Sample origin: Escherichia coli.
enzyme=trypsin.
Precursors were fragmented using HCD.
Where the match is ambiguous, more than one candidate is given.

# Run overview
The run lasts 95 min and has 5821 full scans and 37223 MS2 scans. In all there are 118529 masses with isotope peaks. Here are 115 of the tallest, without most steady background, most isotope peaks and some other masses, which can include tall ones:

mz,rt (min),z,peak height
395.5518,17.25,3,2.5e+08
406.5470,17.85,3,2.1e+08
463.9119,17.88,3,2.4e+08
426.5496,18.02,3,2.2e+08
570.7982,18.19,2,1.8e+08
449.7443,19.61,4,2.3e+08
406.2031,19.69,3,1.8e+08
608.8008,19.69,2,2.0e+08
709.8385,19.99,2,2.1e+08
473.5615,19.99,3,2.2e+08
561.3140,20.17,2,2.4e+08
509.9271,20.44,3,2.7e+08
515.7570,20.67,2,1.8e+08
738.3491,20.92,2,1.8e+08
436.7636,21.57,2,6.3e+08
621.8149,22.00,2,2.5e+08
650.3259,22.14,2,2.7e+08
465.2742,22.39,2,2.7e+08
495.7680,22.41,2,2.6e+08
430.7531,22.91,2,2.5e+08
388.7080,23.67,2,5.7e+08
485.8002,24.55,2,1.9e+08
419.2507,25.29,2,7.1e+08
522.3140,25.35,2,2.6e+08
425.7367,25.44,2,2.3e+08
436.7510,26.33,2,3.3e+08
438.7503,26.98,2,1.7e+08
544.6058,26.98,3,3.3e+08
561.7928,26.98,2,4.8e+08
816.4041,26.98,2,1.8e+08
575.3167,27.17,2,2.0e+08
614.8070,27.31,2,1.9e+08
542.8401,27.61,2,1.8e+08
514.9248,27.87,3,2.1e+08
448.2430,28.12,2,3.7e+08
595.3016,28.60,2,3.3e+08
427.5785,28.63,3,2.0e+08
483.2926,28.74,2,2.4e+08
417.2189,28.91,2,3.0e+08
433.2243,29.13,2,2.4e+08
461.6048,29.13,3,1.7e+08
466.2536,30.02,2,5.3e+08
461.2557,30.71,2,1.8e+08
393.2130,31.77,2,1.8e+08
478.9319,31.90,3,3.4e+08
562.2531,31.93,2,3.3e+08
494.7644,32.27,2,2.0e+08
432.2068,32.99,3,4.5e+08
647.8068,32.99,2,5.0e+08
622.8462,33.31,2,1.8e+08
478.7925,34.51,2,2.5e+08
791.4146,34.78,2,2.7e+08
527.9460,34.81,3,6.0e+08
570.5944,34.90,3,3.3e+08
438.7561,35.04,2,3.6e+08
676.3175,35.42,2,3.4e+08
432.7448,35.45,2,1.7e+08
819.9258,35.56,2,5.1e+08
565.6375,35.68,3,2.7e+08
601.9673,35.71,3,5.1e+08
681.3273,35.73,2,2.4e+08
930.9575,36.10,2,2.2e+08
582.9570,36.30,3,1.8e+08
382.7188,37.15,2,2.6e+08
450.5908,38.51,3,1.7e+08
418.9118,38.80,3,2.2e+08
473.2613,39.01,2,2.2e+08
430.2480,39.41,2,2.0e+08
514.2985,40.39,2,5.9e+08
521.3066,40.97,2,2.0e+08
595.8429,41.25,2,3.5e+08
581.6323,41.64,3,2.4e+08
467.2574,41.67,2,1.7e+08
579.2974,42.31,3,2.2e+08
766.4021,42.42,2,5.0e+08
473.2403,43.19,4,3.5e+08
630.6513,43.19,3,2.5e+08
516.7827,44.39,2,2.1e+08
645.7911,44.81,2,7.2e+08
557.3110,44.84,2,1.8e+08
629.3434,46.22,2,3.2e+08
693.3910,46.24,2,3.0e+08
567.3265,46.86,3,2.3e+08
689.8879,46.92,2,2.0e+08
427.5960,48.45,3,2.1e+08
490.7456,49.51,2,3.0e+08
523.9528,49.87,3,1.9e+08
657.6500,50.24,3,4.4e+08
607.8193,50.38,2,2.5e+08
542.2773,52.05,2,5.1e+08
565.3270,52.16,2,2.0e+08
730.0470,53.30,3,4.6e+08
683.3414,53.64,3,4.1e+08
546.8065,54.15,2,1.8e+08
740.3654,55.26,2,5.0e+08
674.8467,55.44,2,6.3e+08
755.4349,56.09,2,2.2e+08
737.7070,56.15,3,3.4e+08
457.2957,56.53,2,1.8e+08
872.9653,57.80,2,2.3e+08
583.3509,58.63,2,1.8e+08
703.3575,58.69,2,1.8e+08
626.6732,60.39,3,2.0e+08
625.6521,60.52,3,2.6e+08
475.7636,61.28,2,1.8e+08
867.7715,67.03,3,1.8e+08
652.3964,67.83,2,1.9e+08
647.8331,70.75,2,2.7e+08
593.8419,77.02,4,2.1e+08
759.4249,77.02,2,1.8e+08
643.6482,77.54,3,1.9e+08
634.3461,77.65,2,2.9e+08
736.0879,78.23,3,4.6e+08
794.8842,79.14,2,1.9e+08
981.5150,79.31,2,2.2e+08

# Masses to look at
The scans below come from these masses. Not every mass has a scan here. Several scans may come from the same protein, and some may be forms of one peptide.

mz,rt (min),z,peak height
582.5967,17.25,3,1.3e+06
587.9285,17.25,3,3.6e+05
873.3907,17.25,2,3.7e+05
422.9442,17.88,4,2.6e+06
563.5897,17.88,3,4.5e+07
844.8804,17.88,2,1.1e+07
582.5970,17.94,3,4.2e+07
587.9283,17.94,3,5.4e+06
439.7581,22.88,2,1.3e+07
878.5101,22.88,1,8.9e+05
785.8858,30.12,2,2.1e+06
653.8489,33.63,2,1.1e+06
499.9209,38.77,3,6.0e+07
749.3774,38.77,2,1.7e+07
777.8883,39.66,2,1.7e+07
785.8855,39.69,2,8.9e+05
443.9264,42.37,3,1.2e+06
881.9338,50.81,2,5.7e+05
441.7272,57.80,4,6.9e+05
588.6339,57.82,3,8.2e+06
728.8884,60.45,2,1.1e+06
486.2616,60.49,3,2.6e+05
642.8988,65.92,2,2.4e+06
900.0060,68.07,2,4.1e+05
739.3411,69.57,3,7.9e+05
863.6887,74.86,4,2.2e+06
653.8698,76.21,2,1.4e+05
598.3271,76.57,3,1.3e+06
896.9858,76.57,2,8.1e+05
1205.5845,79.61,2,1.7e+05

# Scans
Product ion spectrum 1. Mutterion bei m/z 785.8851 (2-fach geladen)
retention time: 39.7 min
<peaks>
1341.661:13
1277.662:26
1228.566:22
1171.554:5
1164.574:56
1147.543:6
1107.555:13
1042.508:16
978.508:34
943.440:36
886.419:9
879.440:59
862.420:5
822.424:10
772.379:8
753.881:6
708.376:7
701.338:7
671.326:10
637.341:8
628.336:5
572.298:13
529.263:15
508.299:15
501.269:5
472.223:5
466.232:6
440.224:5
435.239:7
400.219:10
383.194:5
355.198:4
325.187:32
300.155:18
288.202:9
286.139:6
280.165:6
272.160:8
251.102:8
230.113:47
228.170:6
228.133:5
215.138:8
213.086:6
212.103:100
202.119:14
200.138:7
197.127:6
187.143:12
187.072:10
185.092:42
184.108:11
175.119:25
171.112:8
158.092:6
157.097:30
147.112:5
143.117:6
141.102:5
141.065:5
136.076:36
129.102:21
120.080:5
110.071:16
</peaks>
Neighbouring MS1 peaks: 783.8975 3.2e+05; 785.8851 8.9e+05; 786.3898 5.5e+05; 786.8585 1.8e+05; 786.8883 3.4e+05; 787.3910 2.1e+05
Interpreted peaks:
175.119  y1 +R
288.202  y2 +L
435.239  y3 +M[Oxidation]
572.298  y4 +H
701.338  y5 +E
772.379  y6 +A
886.419  y7 +N
943.440  y8 +G
472.223  y8²⁺
1042.508  y9 +V
1171.554  y10 +E
1228.566  y11 +G
1341.661  y12 +L
671.326  y12²⁺
230.113  b2 +[Carbamidomethyl]-AT
400.219  b4 +LG
529.263  b5 +E
628.336  b6 +V
158.092  y1-NH3
508.299  y4-CH4SO
637.341  y5-CH4SO
708.376  y6-CH4SO
822.424  y7-CH4SO
879.440  y8-CH4SO
440.224  y8-CH4SO²⁺
978.508  y9-CH4SO
1107.555  y10-CH4SO
1164.574  y11-CH4SO
1277.662  y12-CH4SO
212.103  b2-H2O
325.187  b3-H2O
202.119  a2
501.269  a5
753.881  p-CH4SO²⁺
129.102  internal VG-CO
143.117  internal LG-CO
157.097  internal VG
171.112  internal LG
187.072  internal GE
187.143  internal TL-CO
197.127  internal TL-H2O
215.138  internal TL
272.160  internal TLG
286.139  internal GEV
300.155  internal LGE
110.071  immonium H
Best hit: [Carbamidomethyl]-ATLGEVGNAEHM[Oxidation]LR (confidence 65%) or another sequence or form (confidence 35%)

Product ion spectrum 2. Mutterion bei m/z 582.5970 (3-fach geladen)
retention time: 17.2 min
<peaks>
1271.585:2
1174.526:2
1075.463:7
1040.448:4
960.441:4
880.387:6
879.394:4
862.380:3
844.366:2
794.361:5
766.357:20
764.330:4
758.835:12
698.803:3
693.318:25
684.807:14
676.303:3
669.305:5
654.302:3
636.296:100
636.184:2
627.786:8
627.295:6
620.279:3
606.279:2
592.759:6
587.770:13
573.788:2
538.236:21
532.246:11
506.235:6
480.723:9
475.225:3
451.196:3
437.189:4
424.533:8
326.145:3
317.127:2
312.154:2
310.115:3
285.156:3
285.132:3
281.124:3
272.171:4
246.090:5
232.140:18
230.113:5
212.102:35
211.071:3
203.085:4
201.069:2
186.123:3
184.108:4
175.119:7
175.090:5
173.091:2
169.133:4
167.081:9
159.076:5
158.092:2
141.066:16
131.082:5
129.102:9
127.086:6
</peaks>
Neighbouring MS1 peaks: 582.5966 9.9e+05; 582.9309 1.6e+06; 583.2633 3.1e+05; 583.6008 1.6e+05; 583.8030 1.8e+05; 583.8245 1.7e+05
Interpreted peaks:
175.119  y1 +R
232.140  y2 +G
475.225  y5 +GGE
532.246  y6 +G
669.305  y7 +H
766.357  y8 +P
960.441  y9 +H[Carbamidomethyl]
480.723  y9²⁺
1075.463  y10 +D
538.236  y10²⁺
1174.526  y11 +V
587.770  y11²⁺
1271.585  y12 +P
636.296  y12²⁺
758.835  y14²⁺ +MN
794.361  y15²⁺ +A
159.076  b2 +GT
230.113  b3 +A
158.092  y1-NH3
627.295  y12-H2O²⁺
627.786  y12-NH3²⁺
684.807  y13-NH3²⁺
141.066  b2-H2O
212.102  b3-H2O
131.082  a2
173.091  internal TA
175.090  internal AM-CO
203.085  internal AM
246.090  internal MN
310.115  internal DH[Carbamidomethyl]
312.154  internal PVD
317.127  internal AMN
506.235  internal PVDH[Carbamidomethyl]
Best hit: GTAMNPVDH[Carbamidomethyl]PHGGGEGR (confidence 90%)

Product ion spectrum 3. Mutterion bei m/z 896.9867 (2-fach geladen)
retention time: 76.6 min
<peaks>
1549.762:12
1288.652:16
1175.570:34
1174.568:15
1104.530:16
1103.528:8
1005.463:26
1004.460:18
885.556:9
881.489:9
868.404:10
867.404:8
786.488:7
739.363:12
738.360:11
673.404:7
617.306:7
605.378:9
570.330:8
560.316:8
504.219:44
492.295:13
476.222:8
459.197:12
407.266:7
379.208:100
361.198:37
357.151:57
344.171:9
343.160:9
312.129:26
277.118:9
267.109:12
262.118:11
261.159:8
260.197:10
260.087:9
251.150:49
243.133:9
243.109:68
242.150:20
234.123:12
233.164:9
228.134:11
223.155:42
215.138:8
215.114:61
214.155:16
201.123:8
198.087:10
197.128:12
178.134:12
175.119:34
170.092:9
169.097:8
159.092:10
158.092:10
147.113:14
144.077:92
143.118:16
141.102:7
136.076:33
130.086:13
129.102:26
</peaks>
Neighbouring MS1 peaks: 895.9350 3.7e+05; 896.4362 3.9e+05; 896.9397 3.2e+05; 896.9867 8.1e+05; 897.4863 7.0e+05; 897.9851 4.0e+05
Interpreted peaks:
147.113  y1 +K
260.197  y2 +L
407.266  y3 +F
570.330  y4 +Y
251.150  b2 +HL
379.208  b3 +Q
492.295  b4 +I
605.378  b5 +I
881.489  b7 +FE
129.102  y1-H2O
130.086  y1-NH3
361.198  b3-H2O
223.155  a2
343.160  internal IND
136.076  immonium Y
Best hit: HLQIIFEINDYFLK (confidence 99%)

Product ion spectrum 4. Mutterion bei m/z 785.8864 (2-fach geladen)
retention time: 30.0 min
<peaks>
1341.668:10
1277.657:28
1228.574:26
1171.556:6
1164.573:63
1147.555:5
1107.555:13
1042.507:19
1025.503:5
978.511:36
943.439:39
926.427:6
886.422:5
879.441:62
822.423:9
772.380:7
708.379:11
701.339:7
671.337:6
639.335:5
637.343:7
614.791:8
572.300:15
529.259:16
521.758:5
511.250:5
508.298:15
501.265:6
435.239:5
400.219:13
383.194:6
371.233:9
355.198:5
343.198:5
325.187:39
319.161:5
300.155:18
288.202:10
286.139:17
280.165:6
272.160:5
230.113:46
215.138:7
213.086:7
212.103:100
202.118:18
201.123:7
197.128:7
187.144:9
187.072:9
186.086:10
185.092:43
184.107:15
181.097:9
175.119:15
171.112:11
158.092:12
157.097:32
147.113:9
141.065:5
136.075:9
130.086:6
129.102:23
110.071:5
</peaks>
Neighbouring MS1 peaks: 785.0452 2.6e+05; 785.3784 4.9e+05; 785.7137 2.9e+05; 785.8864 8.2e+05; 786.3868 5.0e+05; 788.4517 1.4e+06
Interpreted peaks:
175.119  y1 +R
288.202  y2 +L
435.239  y3 +M[Oxidation]
572.300  y4 +H
701.339  y5 +E
772.380  y6 +A
886.422  y7 +N
943.439  y8 +G
1042.507  y9 +V
521.758  y9²⁺
1171.556  y10 +E
1228.574  y11 +G
614.791  y11²⁺
1341.668  y12 +L
671.337  y12²⁺
230.113  b2 +[Carbamidomethyl]-AT
343.198  b3 +L
400.219  b4 +G
529.259  b5 +E
158.092  y1-NH3
508.298  y4-CH4SO
637.343  y5-CH4SO
708.379  y6-CH4SO
822.423  y7-CH4SO
879.441  y8-CH4SO
926.427  y8-NH3
978.511  y9-CH4SO
1107.555  y10-CH4SO
1164.573  y11-CH4SO
1277.657  y12-CH4SO
639.335  y12-CH4SO²⁺
212.103  b2-H2O
325.187  b3-H2O
511.250  b5-H2O
202.118  a2
501.265  a5
129.102  internal VG-CO
157.097  internal VG
171.112  internal LG
186.086  internal NA
187.072  internal GE
187.144  internal TL-CO
197.128  internal TL-H2O
215.138  internal TL
272.160  internal TLG
286.139  internal GEV
300.155  internal LGE
110.071  immonium H
Best hit: [Carbamidomethyl]-ATLGEVGNAEHM[Oxidation]LR (confidence 65%) or another sequence or form (confidence 35%)

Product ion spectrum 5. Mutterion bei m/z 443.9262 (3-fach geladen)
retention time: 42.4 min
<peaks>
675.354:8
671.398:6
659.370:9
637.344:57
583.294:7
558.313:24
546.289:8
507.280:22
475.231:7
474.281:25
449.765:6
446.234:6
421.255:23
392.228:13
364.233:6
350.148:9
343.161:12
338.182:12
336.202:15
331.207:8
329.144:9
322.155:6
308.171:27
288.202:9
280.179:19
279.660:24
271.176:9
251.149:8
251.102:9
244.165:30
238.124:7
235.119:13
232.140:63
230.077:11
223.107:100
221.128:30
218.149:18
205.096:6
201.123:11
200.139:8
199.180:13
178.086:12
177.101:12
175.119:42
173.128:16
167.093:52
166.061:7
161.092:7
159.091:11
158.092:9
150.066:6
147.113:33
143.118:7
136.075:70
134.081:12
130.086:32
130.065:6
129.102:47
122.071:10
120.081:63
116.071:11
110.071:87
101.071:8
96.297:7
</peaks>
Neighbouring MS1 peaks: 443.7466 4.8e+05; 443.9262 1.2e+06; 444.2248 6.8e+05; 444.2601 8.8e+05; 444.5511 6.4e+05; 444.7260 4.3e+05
Interpreted peaks:
147.113  y1 +K
218.149  y2 +A
546.289  y5 +NDV
659.370  y6 +I
308.171  b2 +H[Carbamidomethyl]I
421.255  b3 +I
558.313  b4 +H
279.660  b4²⁺
671.398  b5 +L
336.202  b5²⁺
449.765  b7²⁺ +IN
507.280  b8²⁺ +D
129.102  y1-H2O
130.086  y1-NH3
200.139  y2-H2O
201.123  y2-NH3
167.093  a1
280.179  a2
329.144  internal NDV
343.161  internal IND
364.233  internal IIH
110.071  immonium H
Best hit: H[Carbamidomethyl]IIHLINDVAK (confidence 45%) or [Carbamidomethyl]-HIIHLINDVAK (confidence 15%) or HIIH[Carbamidomethyl]LINDVAK (confidence 10%) or another sequence or form (confidence 30%)
The site of the modification is ambiguous.

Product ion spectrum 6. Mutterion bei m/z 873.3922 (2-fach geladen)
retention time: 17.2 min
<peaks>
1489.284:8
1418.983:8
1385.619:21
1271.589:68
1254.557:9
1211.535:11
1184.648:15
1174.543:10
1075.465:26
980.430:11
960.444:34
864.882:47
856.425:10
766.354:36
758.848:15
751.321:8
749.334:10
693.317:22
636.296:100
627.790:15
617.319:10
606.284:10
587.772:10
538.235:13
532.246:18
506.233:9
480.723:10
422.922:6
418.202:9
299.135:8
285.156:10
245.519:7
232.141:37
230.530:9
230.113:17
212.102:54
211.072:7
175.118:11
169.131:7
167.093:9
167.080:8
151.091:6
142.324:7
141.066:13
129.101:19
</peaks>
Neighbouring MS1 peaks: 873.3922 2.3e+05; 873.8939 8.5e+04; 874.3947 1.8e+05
The same neutral mass as scan 2, in a different charge state and at about the same time. The peaks in common include scan 2's y9²⁺, y10, y10²⁺, y11, y11²⁺, y12, y12²⁺ and y14²⁺.
Interpreted peaks:
175.118  y1 +R
232.141  y2 +G
418.202  y4 +GE
532.246  y6 +GG
766.354  y8 +PH
960.444  y9 +H[Carbamidomethyl]
480.723  y9²⁺
1075.465  y10 +D
538.235  y10²⁺
1174.543  y11 +V
587.772  y11²⁺
1271.589  y12 +P
636.296  y12²⁺
758.848  y14²⁺ +MN
230.113  b3 +GTA
980.430  b9
1385.619  b14
693.317  b14²⁺
749.334  y8-NH3
1254.557  y12-NH3
627.790  y12-NH3²⁺
141.066  b2-H2O
212.102  b3-H2O
864.882  p-NH3²⁺
506.233  internal PVDH[Carbamidomethyl]
Best hit: GTAMNPVDH[Carbamidomethyl]PHGGGEGR (confidence 75%) or another sequence or form (confidence 25%)

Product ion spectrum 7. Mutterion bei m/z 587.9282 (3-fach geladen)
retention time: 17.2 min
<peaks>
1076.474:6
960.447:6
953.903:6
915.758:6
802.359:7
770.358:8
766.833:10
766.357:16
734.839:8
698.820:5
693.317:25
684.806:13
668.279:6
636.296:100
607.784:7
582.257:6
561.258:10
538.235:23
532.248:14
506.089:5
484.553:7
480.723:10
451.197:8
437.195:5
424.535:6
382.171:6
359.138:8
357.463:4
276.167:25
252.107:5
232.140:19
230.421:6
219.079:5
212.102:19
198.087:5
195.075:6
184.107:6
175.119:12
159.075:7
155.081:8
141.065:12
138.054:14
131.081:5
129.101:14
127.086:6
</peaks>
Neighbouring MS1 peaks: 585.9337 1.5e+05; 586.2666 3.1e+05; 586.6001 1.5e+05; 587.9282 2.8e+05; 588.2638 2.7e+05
Compared with scan 2, this peptide measures about 15.99 Da heavier. Recurring here: scan 2's b2, y1, y2, y6, y8, y9²⁺, y10²⁺ and y12²⁺. Moved by the same mass, divided by the ion's charge: scan 2's y14²⁺ to 766.833, y15²⁺ to 802.359.
Interpreted peaks:
175.119  y1 +R
232.140  y2 +G
532.248  y6
766.357  y8 +PH
480.723  y9²⁺ +H[Carbamidomethyl]
538.235  y10²⁺ +D
636.296  y12²⁺ +PV
693.317  y13²⁺ +N
766.833  y14²⁺ +M[Oxidation]
802.359  y15²⁺ +A
159.075  b2 +GT
684.806  y13-NH3²⁺
734.839  y14-CH4SO²⁺
770.358  y15-CH4SO²⁺
141.065  b2-H2O
212.102  b3-H2O
359.138  b4-H2O
131.081  a2
582.257  p-NH3³⁺
219.079  internal AM[Oxidation]
252.107  internal HGG
Best hit: GTAM[Oxidation]NPVDH[Carbamidomethyl]PHGGGEGR (confidence 75%) or another sequence or form (confidence 25%)

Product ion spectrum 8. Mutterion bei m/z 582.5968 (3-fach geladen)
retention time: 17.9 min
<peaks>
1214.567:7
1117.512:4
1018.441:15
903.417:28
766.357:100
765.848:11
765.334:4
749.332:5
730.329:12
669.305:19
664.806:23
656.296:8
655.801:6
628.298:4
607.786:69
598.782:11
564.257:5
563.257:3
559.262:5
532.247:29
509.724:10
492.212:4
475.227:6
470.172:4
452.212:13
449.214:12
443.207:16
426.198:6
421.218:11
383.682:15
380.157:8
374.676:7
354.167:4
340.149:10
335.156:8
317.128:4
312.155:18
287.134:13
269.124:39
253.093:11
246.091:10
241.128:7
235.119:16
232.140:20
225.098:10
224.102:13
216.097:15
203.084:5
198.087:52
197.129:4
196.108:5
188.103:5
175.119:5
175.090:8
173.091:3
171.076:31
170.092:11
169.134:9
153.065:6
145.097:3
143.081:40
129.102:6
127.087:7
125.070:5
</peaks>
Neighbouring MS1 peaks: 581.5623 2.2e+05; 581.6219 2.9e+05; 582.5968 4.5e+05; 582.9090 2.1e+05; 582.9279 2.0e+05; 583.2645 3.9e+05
Same precursor as scan 2. A modification may sit on another residue here, which would move the fragments between the two sites. Recurring here: that scan's y1, y2, y5, y6, y7 and y8.
Interpreted peaks:
175.119  y1 +R
232.140  y2 +G
475.227  y5 +GGE
532.247  y6 +G
669.305  y7 +H
335.156  y7²⁺
766.357  y8 +P
383.682  y8²⁺
903.417  y9 +H
452.212  y9²⁺
1018.441  y10 +D
509.724  y10²⁺
1117.512  y11 +V
559.262  y11²⁺
1214.567  y12 +P
607.786  y12²⁺
730.329  y14²⁺ +MN
765.848  y15²⁺ +A
216.097  b2 +[Carbamidomethyl]-GT
287.134  b3 +A
749.332  y8-NH3
374.676  y8-H2O²⁺
443.207  y9-H2O²⁺
598.782  y12-H2O²⁺
656.296  y13-NH3²⁺
198.087  b2-H2O
269.124  b3-H2O
188.103  a2
145.097  internal TA-CO
169.134  internal PV-CO
173.091  internal TA
175.090  internal AM-CO
197.129  internal PV
203.084  internal AM
225.098  internal DH-CO
235.119  internal HP
246.091  internal MN
253.093  internal DH
312.155  internal PVD
317.128  internal AMN
426.198  internal NPVD
449.214  internal PVDH
Best hit: [Carbamidomethyl]-GTAMNPVDHPHGGGEGR (confidence 75%) or another sequence or form (confidence 25%)

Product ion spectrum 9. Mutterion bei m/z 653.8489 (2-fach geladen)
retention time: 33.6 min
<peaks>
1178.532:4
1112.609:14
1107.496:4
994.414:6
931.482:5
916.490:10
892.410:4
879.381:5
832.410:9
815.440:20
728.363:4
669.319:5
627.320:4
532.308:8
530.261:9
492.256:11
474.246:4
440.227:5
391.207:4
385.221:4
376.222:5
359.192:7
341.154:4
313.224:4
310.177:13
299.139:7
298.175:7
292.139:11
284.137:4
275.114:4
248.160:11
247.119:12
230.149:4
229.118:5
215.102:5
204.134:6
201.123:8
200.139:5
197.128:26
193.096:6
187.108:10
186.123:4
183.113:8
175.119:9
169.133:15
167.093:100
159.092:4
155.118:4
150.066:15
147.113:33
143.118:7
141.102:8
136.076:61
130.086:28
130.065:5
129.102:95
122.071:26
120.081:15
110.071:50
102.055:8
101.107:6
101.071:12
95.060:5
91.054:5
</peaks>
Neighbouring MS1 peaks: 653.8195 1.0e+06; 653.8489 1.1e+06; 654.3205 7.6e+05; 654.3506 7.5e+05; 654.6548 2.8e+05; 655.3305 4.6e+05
Interpreted peaks:
147.113  y1 +K
248.160  y2 +T
376.222  y3 +Q
532.308  y5 +GV
815.440  y7 +PW
916.490  y8 +T
1112.609  y10 +PV
292.139  b2 +[Carbamidomethyl]-HP
391.207  b3 +V
492.256  b4 +T
832.410  b7 +PWG
931.482  b8 +V
129.102  y1-H2O
130.086  y1-NH3
230.149  y2-H2O
359.192  y3-NH3
474.246  b4-H2O
167.093  a1
169.133  internal PV-CO
183.113  internal VT-H2O
197.128  internal PV
201.123  internal VT
284.137  internal PW
298.175  internal PVT
440.227  internal PWGV
101.071  immonium Q
101.107  immonium K
110.071  immonium H
159.092  immonium W
Best hit: [Carbamidomethyl]-HPVTPWGVQTK (confidence 65%) or H[Carbamidomethyl]PVTPWGVQTK (confidence 25%)
The site of the modification is ambiguous.

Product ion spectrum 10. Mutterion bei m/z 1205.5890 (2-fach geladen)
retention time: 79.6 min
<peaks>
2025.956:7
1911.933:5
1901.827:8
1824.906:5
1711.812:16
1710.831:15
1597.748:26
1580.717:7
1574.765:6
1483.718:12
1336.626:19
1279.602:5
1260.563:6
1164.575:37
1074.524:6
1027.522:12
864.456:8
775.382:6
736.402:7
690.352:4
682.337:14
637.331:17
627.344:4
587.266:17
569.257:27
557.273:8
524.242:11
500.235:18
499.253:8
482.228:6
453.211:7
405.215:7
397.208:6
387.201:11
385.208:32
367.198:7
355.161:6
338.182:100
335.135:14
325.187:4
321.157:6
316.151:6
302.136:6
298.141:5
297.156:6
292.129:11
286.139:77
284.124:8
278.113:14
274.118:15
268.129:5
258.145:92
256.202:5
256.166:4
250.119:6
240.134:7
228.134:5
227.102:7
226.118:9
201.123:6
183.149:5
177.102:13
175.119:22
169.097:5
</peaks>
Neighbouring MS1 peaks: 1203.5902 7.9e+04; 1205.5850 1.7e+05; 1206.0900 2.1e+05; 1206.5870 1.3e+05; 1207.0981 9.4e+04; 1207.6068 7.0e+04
Interpreted peaks:
175.119  y1 +R
338.182  y2 +Y
453.211  y3 +D
524.242  y4 +A
637.331  y5 +L
736.402  y6 +V
864.456  y7 +Q
1027.522  y8 +Y
1164.575  y9 +H
1279.602  y10 +D
1336.626  y11 +G
1483.718  y12 +F
1597.748  y13 +N
1710.831  y14 +I
2025.956  y17 +DSL
286.139  b2 +[Carbamidomethyl]-DL
385.208  b3 +V
500.235  b4 +D
587.266  b5 +S
321.157  y2-NH3
1580.717  y13-NH3
268.129  b2-H2O
367.198  b3-H2O
482.228  b4-H2O
569.257  b5-H2O
682.337  b6-H2O
258.145  a2
201.123  internal SL
228.134  internal IN
284.124  internal VDS-H2O
292.129  internal YQ
298.141  internal DSL-H2O
302.136  internal VDS
316.151  internal DSL
Best hit: [Carbamidomethyl]-DLVDSLINFGDHYQVLADYR (confidence 65%) or another sequence or form (confidence 35%)

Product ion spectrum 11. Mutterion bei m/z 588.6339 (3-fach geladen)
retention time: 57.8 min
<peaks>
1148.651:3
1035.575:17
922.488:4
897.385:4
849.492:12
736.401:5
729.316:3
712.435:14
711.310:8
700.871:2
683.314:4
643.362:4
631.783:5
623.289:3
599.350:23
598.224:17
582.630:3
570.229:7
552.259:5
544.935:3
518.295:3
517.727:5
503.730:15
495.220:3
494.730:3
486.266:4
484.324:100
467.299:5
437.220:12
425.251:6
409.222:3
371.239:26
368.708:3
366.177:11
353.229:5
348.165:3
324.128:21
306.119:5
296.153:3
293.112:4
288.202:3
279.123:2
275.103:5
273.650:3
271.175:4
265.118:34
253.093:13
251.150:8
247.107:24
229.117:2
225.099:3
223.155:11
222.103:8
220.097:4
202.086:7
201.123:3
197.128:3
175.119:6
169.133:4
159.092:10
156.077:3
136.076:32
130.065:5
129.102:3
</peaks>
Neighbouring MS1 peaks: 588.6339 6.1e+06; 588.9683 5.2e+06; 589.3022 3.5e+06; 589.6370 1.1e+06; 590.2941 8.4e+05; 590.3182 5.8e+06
Interpreted peaks:
288.202  y2 +RL
484.324  y4 +PV
599.350  y5 +D
712.435  y6 +I
849.492  y7 +H
425.251  y7²⁺
1035.575  y8 +W
518.295  y8²⁺
1148.651  y9 +I
643.362  y10²⁺ +H
700.871  y11²⁺ +D
736.401  y12²⁺ +A
293.112  b2 +EY
729.316  b6
271.175  y2-NH3
467.299  y4-NH3
275.103  b2-H2O
598.224  b5-H2O
711.310  b6-H2O
897.385  b7-H2O
517.727  b8-H2O²⁺
631.783  b10-H2O²⁺
265.118  a2
582.630  p-H2O³⁺
169.133  internal PV-CO
197.128  internal PV
201.123  internal ID-CO
223.155  internal HI-CO
225.099  internal DH-CO
229.117  internal ID
251.150  internal HI
253.093  internal DH
324.128  internal ADH
353.229  internal PVR
366.177  internal DHI
552.259  internal DHIW
136.076  immonium Y
159.092  immonium W
Best hit: EYADHIWHIDPVRL (confidence 99%)

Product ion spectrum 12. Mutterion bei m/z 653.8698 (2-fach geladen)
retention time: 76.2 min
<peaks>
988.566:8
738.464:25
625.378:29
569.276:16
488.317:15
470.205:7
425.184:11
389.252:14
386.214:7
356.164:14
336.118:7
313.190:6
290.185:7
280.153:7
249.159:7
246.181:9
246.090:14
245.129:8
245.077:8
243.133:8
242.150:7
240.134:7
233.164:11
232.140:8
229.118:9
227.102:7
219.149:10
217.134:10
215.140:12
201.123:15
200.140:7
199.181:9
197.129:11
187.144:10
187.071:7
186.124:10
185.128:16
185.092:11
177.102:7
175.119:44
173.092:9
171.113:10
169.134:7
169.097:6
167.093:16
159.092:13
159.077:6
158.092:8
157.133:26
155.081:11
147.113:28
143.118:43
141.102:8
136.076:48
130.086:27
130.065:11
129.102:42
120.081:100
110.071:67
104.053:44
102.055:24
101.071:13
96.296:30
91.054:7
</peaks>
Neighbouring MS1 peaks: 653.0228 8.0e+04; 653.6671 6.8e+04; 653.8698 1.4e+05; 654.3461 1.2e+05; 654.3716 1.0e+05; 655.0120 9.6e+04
Interpreted peaks:
175.119  y1 +R
389.252  y3 +IT
488.317  y4 +V
625.378  y5 +H
313.190  y5²⁺
738.464  y6 +L
356.164  b3 +[Gln->pyro-Glu]-QLM
470.205  b4 +N
569.276  b5 +V
158.092  y1-NH3
197.129  a2
101.071  immonium Q
104.053  immonium M
110.071  immonium H
Best hit: [Gln->pyro-Glu]-QLMNVLHVITR (confidence 99%)

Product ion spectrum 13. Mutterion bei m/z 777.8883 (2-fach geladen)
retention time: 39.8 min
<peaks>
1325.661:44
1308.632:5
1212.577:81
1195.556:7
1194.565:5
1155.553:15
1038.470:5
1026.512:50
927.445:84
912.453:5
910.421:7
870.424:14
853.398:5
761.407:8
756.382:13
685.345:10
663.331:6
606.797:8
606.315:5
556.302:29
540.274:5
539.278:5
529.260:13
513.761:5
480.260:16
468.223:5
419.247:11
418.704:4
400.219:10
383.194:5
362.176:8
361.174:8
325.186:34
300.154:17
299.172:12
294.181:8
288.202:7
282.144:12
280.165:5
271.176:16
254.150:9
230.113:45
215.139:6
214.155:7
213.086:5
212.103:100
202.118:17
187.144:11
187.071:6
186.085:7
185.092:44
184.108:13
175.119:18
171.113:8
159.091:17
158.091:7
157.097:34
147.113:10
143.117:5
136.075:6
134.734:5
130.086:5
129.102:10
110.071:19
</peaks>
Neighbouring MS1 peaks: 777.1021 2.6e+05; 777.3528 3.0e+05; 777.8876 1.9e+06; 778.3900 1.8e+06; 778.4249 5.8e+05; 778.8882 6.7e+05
Interpreted peaks:
175.119  y1 +R
288.202  y2 +L
419.247  y3 +M
556.302  y4 +H
756.382  y6 +AE
927.445  y8 +GN
1026.512  y9 +V
513.761  y9²⁺
1155.553  y10 +E
1212.577  y11 +G
606.797  y11²⁺
1325.661  y12 +L
663.331  y12²⁺
230.113  b2 +[Carbamidomethyl]-AT
400.219  b4 +LG
529.260  b5 +E
685.345  b7 +VG
870.424  b9 +NA
158.091  y1-NH3
271.176  y2-NH3
539.278  y4-NH3
910.421  y8-NH3
1194.565  y11-H2O
1195.556  y11-NH3
1308.632  y12-NH3
212.103  b2-H2O
325.186  b3-H2O
853.398  b9-NH3
202.118  a2
129.102  internal VG-CO
143.117  internal LG-CO
157.097  internal VG
171.113  internal LG
186.085  internal NA
187.071  internal GE
187.144  internal TL-CO
215.139  internal TL
282.144  internal LGE-H2O
300.154  internal LGE
110.071  immonium H
Best hit: [Carbamidomethyl]-ATLGEVGNAEHMLR (confidence 75%) or another sequence or form (confidence 25%)

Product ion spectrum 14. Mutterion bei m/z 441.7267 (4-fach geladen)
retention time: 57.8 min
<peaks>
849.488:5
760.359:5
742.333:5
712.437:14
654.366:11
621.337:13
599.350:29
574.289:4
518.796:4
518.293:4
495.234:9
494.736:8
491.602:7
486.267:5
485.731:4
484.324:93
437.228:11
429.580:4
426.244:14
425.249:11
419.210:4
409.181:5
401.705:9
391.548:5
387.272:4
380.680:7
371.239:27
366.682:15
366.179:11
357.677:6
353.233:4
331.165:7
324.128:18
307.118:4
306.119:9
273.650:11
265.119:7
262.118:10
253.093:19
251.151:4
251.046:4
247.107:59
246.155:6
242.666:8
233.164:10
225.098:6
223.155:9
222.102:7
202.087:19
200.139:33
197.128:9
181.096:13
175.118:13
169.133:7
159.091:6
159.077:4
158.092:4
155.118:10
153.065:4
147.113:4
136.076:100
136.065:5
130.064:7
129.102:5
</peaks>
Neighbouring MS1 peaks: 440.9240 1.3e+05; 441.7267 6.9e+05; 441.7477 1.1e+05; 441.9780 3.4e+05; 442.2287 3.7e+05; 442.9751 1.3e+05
Same neutral mass as scan 11, at another charge and at about the same time. Shared peaks include that scan's y4, y5, y6, y7, y7²⁺ and y8²⁺.
Interpreted peaks:
387.272  y3 +VRL
484.324  y4 +P
242.666  y4²⁺
599.350  y5 +D
712.437  y6 +I
849.488  y7 +H
425.249  y7²⁺
518.293  y8²⁺ +W
265.119  a2
437.228  p-H2O⁴⁺
324.128  internal ADH
366.179  internal DHI
574.289  internal HIWH
136.076  immonium Y
159.091  immonium W
518.796  y8²⁺ 13C
Best hit: EYADHIWHIDPVRL (confidence 90%)

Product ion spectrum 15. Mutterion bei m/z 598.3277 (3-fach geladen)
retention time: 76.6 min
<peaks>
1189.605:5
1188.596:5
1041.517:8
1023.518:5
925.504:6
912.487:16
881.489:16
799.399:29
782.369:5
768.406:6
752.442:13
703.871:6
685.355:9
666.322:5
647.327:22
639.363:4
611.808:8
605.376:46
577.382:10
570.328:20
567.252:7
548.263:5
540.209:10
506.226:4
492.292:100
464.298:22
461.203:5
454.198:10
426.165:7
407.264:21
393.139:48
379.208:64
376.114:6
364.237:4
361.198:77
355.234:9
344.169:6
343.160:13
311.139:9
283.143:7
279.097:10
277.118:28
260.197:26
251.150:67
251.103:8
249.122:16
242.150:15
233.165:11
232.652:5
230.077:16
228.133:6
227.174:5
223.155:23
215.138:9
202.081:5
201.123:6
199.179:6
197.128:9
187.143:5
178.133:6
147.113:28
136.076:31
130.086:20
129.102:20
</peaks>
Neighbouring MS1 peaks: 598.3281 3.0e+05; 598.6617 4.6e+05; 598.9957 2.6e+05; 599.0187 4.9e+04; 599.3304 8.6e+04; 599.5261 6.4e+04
Same neutral mass as scan 3, in a different charge state and at about the same time. The peaks in common include scan 3's b3, b4, b5, b7, y1, y2, y3 and y4.
Interpreted peaks:
147.113  y1 +K
260.197  y2 +L
407.264  y3 +F
570.328  y4 +Y
685.355  y5 +D
799.399  y6 +N
912.487  y7 +I
1041.517  y8 +E
1188.596  y9 +F
251.150  b2 +HL
379.208  b3 +Q
492.292  b4 +I
605.376  b5 +I
752.442  b6 +F
881.489  b7 +E
129.102  y1-H2O
130.086  y1-NH3
782.369  y6-NH3
1023.518  y8-H2O
361.198  b3-H2O
223.155  a2
464.298  a4
577.382  a5
199.179  internal II-CO
202.081  internal ND-CO
227.174  internal II
228.133  internal IN
230.077  internal ND
242.150  internal LQ
249.122  internal FE-CO
251.103  internal DY-CO
277.118  internal FE
279.097  internal DY
283.143  internal YF-CO
311.139  internal YF
343.160  internal IND
355.234  internal LQI
393.139  internal NDY
426.165  internal DYF
506.226  internal INDY
540.209  internal NDYF
136.076  immonium Y
1189.605  y9 13C
Best hit: HLQIIFEINDYFLK (confidence 99%)

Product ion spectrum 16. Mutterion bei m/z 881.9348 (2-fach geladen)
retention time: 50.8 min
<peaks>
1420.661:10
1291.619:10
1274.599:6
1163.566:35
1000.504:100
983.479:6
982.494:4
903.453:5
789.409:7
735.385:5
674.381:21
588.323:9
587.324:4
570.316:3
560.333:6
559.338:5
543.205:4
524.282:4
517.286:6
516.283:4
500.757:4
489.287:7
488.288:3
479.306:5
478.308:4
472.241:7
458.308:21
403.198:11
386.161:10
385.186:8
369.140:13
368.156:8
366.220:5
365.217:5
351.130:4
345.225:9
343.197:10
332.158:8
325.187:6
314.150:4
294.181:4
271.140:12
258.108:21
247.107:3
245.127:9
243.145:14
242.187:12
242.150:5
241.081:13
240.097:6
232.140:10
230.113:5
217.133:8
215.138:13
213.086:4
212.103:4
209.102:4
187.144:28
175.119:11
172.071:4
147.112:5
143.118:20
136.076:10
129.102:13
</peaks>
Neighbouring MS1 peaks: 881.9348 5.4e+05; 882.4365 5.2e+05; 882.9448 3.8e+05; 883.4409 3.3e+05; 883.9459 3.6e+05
Interpreted peaks:
175.119  y1 +R
232.140  y2 +G
345.225  y3 +L
458.308  y4 +L
674.381  y6 +TD
789.409  y7 +D
903.453  y8 +N
1000.504  y9 +P
500.757  y9²⁺
1163.566  y10 +Y
1291.619  y11 +Q
1420.661  y12 +E
215.138  b2 +TL
343.197  b3 +Q
472.241  b4 +E
982.494  y9-H2O
983.479  y9-NH3
1274.599  y11-NH3
325.187  b3-H2O
187.144  a2
212.103  internal PN
230.113  internal QE-CO
240.097  internal QE-H2O
242.150  internal LQ
258.108  internal QE
543.205  internal PNDTD
136.076  immonium Y
Best hit: TLQEQYPNDTDLLGR (confidence 99%)

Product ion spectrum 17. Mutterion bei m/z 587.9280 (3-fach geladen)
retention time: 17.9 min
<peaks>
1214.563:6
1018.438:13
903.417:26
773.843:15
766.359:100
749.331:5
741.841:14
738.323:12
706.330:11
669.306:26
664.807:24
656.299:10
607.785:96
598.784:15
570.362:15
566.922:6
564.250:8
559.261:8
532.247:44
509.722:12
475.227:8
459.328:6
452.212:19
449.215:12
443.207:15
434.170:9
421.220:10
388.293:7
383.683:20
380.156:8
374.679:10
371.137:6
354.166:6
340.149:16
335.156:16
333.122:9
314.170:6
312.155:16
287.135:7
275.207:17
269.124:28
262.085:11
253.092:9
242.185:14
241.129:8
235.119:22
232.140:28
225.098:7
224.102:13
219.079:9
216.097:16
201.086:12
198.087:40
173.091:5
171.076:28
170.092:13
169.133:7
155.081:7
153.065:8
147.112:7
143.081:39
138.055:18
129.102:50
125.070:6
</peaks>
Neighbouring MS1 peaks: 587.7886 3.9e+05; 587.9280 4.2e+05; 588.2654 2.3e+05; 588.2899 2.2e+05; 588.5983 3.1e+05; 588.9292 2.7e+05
Relative to scan 2, this peptide measures about 15.99 Da heavier. Recurring here: scan 2's y2, y5, y6, y7 and y8.
Interpreted peaks:
232.140  y2 +GR
475.227  y5 +GGE
532.247  y6 +G
669.306  y7 +H
335.156  y7²⁺
766.359  y8 +P
383.683  y8²⁺
903.417  y9 +H
452.212  y9²⁺
1018.438  y10 +D
509.722  y10²⁺
559.261  y11²⁺ +V
1214.563  y12 +P
607.785  y12²⁺
664.807  y13²⁺ +N
738.323  y14²⁺ +M[Oxidation]
773.843  y15²⁺ +A
216.097  b2 +[Carbamidomethyl]-GT
287.135  b3 +A
434.170  b4 +M[Oxidation]
749.331  y8-NH3
374.679  y8-H2O²⁺
443.207  y9-H2O²⁺
598.784  y12-H2O²⁺
656.299  y13-NH3²⁺
706.330  y14-CH4SO²⁺
741.841  y15-CH4SO²⁺
198.087  b2-H2O
269.124  b3-H2O
155.081  internal TA-H2O
173.091  internal TA
219.079  internal AM[Oxidation]
225.098  internal DH-CO
235.119  internal HP
253.092  internal DH
262.085  internal M[Oxidation]N
312.155  internal PVD
333.122  internal AM[Oxidation]N
449.215  internal PVDH
Best hit: [Carbamidomethyl]-GTAM[Oxidation]NPVDHPHGGGEGR (confidence 70%) or another sequence or form (confidence 30%)

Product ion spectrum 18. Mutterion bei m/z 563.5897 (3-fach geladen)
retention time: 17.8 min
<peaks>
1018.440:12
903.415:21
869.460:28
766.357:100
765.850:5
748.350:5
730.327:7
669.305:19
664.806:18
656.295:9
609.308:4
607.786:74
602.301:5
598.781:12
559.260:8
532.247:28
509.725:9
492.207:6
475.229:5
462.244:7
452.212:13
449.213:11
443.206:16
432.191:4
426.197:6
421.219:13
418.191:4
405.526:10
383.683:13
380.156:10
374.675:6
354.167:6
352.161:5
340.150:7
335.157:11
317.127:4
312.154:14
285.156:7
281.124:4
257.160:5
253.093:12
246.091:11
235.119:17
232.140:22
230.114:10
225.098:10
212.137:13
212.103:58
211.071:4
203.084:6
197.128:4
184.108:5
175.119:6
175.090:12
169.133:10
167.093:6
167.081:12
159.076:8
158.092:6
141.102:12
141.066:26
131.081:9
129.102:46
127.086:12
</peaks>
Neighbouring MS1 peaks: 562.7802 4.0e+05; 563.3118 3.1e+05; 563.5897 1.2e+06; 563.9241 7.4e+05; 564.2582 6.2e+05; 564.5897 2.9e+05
Relative to scan 2, the neutral mass is about 57.02 Da lighter. Shared peaks include scan 2's b2, b3, y1, y2, y5, y6, y7 and y8. Shifted by that mass, divided by the ion's charge: scan 2's y9 to 903.415, y9²⁺ to 452.212, y10 to 1018.440, y10²⁺ to 509.725, y11²⁺ to 559.260.
Interpreted peaks:
175.119  y1 +R
232.140  y2 +G
475.229  y5 +GGE
532.247  y6 +G
669.305  y7 +H
335.157  y7²⁺
766.357  y8 +P
383.683  y8²⁺
903.415  y9 +H
452.212  y9²⁺
1018.440  y10 +D
509.725  y10²⁺
559.260  y11²⁺ +V
607.786  y12²⁺ +P
730.327  y14²⁺ +MN
765.850  y15²⁺ +A
159.076  b2 +GT
230.114  b3 +A
158.092  y1-NH3
748.350  y8-H2O
374.675  y8-H2O²⁺
443.206  y9-H2O²⁺
598.781  y12-H2O²⁺
656.295  y13-NH3²⁺
141.066  b2-H2O
212.103  b3-H2O
131.081  a2
169.133  internal PV-CO
175.090  internal AM-CO
197.128  internal PV
203.084  internal AM
225.098  internal DH-CO
235.119  internal HP
246.091  internal MN
253.093  internal DH
312.154  internal PVD
317.127  internal AMN
352.161  internal VDH
426.197  internal NPVD
449.213  internal PVDH
Best hit: GTAMNPVDHPHGGGEGR (confidence 99%)

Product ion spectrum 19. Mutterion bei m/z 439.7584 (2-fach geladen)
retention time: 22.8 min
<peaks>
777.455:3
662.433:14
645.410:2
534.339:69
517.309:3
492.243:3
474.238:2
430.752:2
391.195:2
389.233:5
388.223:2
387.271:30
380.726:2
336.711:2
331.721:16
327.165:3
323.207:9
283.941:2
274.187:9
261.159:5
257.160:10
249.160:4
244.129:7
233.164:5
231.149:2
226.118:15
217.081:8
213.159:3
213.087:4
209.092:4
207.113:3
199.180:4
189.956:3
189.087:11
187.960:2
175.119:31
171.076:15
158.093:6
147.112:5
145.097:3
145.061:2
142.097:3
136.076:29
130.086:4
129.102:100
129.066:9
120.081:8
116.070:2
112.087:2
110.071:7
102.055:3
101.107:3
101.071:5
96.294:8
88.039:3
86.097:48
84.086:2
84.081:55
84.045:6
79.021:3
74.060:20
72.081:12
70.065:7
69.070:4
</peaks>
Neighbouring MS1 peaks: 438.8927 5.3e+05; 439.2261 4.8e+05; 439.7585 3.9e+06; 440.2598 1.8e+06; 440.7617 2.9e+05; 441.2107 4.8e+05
Interpreted peaks:
175.119  y1 +R
274.187  y2 +V
387.271  y3 +I
534.339  y4 +F
662.433  y5 +K
331.721  y5²⁺
777.455  y6 +D
389.233  y6²⁺
217.081  b2 +TD
492.243  b4 +KF
158.093  y1-NH3
257.160  y2-NH3
517.309  y4-NH3
645.410  y5-NH3
323.207  y5-NH3²⁺
327.165  b3-H2O
474.238  b4-H2O
74.060  a1
189.087  a2
430.752  p-H2O²⁺
213.159  internal IV
233.164  internal FI-CO
244.129  internal DK
261.159  internal FI
391.195  internal DKF
72.081  immonium V
84.081  immonium K-NH3
86.097  immonium L/I
88.039  immonium D
101.107  immonium K
112.087  immonium R-NH3
120.081  immonium F
Best hit: TDKFIVR (confidence 99%)

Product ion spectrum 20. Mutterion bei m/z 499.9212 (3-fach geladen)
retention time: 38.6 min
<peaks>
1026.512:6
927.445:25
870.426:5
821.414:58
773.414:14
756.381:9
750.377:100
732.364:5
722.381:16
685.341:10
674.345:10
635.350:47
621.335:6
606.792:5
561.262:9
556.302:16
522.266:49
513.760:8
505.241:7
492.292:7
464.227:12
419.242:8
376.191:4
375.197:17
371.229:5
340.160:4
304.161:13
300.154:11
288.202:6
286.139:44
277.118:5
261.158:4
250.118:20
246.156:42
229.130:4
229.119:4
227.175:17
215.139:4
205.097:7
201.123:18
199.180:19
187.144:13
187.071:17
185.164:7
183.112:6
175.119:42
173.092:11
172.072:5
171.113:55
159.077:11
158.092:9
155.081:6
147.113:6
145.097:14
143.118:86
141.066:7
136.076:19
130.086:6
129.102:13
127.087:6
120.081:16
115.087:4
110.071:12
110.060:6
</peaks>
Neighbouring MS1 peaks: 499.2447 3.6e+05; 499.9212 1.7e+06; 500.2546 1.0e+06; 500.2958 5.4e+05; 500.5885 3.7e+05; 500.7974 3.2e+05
Interpreted peaks:
175.119  y1 +R
288.202  y2 +L
419.242  y3 +M
556.302  y4 +H
685.341  y5 +E
756.381  y6 +A
870.426  y7 +N
927.445  y8 +G
464.227  y8²⁺
1026.512  y9 +V
513.760  y9²⁺
606.792  y11²⁺ +GE
173.092  b2 +AT
158.092  y1-NH3
155.081  b2-H2O
145.097  a2
286.139  internal GEV
300.154  internal LGE
110.071  immonium H
Best hit: ATLGEVGNAEHMLR (confidence 99%)

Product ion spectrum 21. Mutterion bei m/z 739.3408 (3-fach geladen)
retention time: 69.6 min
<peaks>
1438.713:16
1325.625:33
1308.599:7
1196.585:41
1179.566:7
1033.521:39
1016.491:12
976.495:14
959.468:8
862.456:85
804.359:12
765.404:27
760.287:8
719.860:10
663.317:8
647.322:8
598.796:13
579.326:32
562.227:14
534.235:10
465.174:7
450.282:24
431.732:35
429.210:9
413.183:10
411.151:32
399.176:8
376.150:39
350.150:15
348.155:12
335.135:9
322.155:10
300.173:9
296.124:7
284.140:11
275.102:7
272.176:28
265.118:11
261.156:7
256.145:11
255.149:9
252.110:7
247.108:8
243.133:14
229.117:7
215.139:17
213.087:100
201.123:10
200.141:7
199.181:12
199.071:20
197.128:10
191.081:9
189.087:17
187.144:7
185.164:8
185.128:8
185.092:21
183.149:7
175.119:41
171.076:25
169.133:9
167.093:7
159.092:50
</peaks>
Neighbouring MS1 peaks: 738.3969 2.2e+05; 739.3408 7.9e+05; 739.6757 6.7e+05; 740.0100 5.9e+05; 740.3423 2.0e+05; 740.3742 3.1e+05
Interpreted peaks:
175.119  y1 +R
450.282  y3 +FK
579.326  y4 +E
765.404  y5 +W
862.456  y6 +P
431.732  y6²⁺
976.495  y7 +N
1033.521  y8 +G
1196.585  y9 +Y
598.796  y9²⁺
1325.625  y10 +E
663.317  y10²⁺
1438.713  y11 +L
719.860  y11²⁺
959.468  y7-NH3
1016.491  y8-NH3
1179.566  y9-NH3
1308.599  y10-NH3
199.071  b2-H2O
296.124  b3-H2O
411.151  b4-H2O
760.287  b6-H2O
189.087  a2
185.092  internal SP
213.087  internal PD
215.139  internal LE-CO
243.133  internal LE
256.145  internal PW-CO
272.176  internal WL-CO
284.140  internal PW
300.173  internal WL
322.155  internal YW-CO
335.135  internal YGN
350.150  internal YW
376.150  internal PDY
413.183  internal PWE
429.210  internal WLE
465.174  internal DYW
562.227  internal PDYW
804.359  internal PDYWLE
159.092  immonium W
Best hit: ESPDYWLEYGNPWEFKR (confidence 99%)

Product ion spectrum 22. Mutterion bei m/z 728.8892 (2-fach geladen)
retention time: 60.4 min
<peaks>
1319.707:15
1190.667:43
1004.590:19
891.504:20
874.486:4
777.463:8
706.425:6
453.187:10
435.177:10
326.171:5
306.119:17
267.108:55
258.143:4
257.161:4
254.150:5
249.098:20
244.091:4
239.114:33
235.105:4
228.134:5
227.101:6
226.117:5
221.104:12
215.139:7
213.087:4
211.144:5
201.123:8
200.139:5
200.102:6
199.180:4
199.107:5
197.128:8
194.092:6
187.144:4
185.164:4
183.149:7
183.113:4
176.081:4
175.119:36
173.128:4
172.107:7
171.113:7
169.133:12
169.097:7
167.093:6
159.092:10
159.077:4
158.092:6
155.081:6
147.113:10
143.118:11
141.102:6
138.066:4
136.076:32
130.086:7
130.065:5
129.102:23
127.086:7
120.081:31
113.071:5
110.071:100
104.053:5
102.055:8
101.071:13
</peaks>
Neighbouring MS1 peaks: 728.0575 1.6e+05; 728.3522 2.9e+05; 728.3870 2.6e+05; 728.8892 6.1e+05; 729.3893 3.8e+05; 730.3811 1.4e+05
Interpreted peaks:
175.119  y1 +R
706.425  y6
777.463  y7 +A
891.504  y8 +N
1004.590  y9 +L
1190.667  y10 +W
1319.707  y11 +E
267.108  b2 +HE
453.187  b3 +W
158.092  y1-NH3
257.161  y2-NH3
249.098  b2-H2O
435.177  b3-H2O
239.114  a2
143.118  internal AV-CO
171.113  internal AV
187.144  internal TL-CO
197.128  internal TL-H2O
200.139  internal LN-CO
215.139  internal TL
228.134  internal LN
102.055  immonium E
110.071  immonium H
120.081  immonium F
159.092  immonium W
Best hit: HEWLNATLFAVR (confidence 99%)

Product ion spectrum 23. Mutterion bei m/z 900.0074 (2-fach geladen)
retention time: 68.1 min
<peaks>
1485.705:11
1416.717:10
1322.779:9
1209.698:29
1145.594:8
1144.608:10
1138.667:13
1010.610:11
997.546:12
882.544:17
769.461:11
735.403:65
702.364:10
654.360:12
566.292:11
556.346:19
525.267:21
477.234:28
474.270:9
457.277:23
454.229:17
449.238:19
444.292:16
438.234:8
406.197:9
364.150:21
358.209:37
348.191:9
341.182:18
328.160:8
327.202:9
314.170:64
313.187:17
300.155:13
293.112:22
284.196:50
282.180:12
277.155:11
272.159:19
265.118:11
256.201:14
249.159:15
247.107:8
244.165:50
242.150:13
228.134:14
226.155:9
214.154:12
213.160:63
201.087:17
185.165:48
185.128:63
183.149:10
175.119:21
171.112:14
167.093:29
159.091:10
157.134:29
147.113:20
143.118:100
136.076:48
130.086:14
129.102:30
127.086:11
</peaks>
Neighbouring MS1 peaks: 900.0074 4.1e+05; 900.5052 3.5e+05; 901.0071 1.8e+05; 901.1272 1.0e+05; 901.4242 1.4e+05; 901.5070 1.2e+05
Interpreted peaks:
147.113  y1 +K
244.165  y2 +P
358.209  y3 +N
457.277  y4 +V
556.346  y5 +V
769.461  y7 +NV
882.544  y8 +L
1010.610  y9 +Q
1138.667  y10 +Q
1209.698  y11 +A
1322.779  y12 +I
185.128  b2 +LA
314.170  b3 +E
477.234  b4 +Y
1144.608  b10
129.102  y1-H2O
130.086  y1-NH3
226.155  y2-H2O
341.182  y3-NH3
157.134  a2
449.238  a4
313.187  internal IAQ
327.202  internal LNV
328.160  internal AQQ
348.191  internal YIA
364.150  internal AEY
406.197  internal EYI
136.076  immonium Y
Best hit: LAEYIAQQLNVVVNPK (confidence 99%)

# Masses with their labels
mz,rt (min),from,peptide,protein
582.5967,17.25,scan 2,GTAMNPVDH[Carbamidomethyl]PHGGGEGR,rplB
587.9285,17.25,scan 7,GTAM[Oxidation]NPVDH[Carbamidomethyl]PHGGGEGR (uncertain),"rplB, if the peptide is right"
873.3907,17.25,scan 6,GTAMNPVDH[Carbamidomethyl]PHGGGEGR (uncertain),"rplB, if the peptide is right"
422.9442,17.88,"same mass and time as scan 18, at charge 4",GTAMNPVDHPHGGGEGR,rplB
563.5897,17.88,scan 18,GTAMNPVDHPHGGGEGR,rplB
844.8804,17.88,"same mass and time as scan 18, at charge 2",GTAMNPVDHPHGGGEGR,rplB
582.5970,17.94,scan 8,[Carbamidomethyl]-GTAMNPVDHPHGGGEGR (uncertain),"rplB, if the peptide is right"
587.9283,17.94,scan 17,[Carbamidomethyl]-GTAM[Oxidation]NPVDHPHGGGEGR (uncertain),"rplB, if the peptide is right"
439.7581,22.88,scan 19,TDKFIVR,rplB
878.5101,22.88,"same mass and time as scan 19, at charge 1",TDKFIVR,rplB
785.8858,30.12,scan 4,[Carbamidomethyl]-ATLGEVGNAEHM[Oxidation]LR (uncertain),"rplB, if the peptide is right"
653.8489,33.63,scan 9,[Carbamidomethyl]-HPVTPWGVQTK (site uncertain),rplB
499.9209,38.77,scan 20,ATLGEVGNAEHMLR,rplB
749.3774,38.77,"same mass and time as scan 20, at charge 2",ATLGEVGNAEHMLR,rplB
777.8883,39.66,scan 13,[Carbamidomethyl]-ATLGEVGNAEHMLR (uncertain),"rplB, if the peptide is right"
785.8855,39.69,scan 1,[Carbamidomethyl]-ATLGEVGNAEHM[Oxidation]LR (uncertain),"rplB, if the peptide is right"
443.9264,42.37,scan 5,H[Carbamidomethyl]IIHLINDVAK (only a guess),"glgP, if the peptide is right"
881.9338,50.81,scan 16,TLQEQYPNDTDLLGR,glgP
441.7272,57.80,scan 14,EYADHIWHIDPVRL,glgP
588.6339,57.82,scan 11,EYADHIWHIDPVRL,glgP
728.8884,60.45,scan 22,HEWLNATLFAVR,glgP
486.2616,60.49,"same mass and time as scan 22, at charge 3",HEWLNATLFAVR,glgP
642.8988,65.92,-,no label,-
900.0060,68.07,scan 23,LAEYIAQQLNVVVNPK,glgP
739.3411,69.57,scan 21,ESPDYWLEYGNPWEFKR,glgP
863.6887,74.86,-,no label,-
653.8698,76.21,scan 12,[Gln->pyro-Glu]-QLMNVLHVITR,glgP
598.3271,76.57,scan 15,HLQIIFEINDYFLK,glgP
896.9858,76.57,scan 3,HLQIIFEINDYFLK,glgP
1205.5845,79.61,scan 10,[Carbamidomethyl]-DLVDSLINFGDHYQVLADYR (uncertain),"glgP, if the peptide is right"

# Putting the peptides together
- Scans 2, 9, 18, 19 and 20: 4 peptides of Large ribosomal subunit protein uL2 (rplB, P60424). These scans cover residues 190-203, 222-238, 243-253 and 263-269 of its 273 residues. Scans 1, 4, 6, 7, 8, 13 and 17 may belong here too.
- Scans 3, 11, 12, 14, 15, 16, 21, 22 and 23: 7 peptides of Glycogen phosphorylase (glgP, P0AC86). These scans cover residues 39-50, 167-183, 381-409, 527-542, 558-568 and 802-815 of its 815 residues. Scans 5 and 10 may belong here too.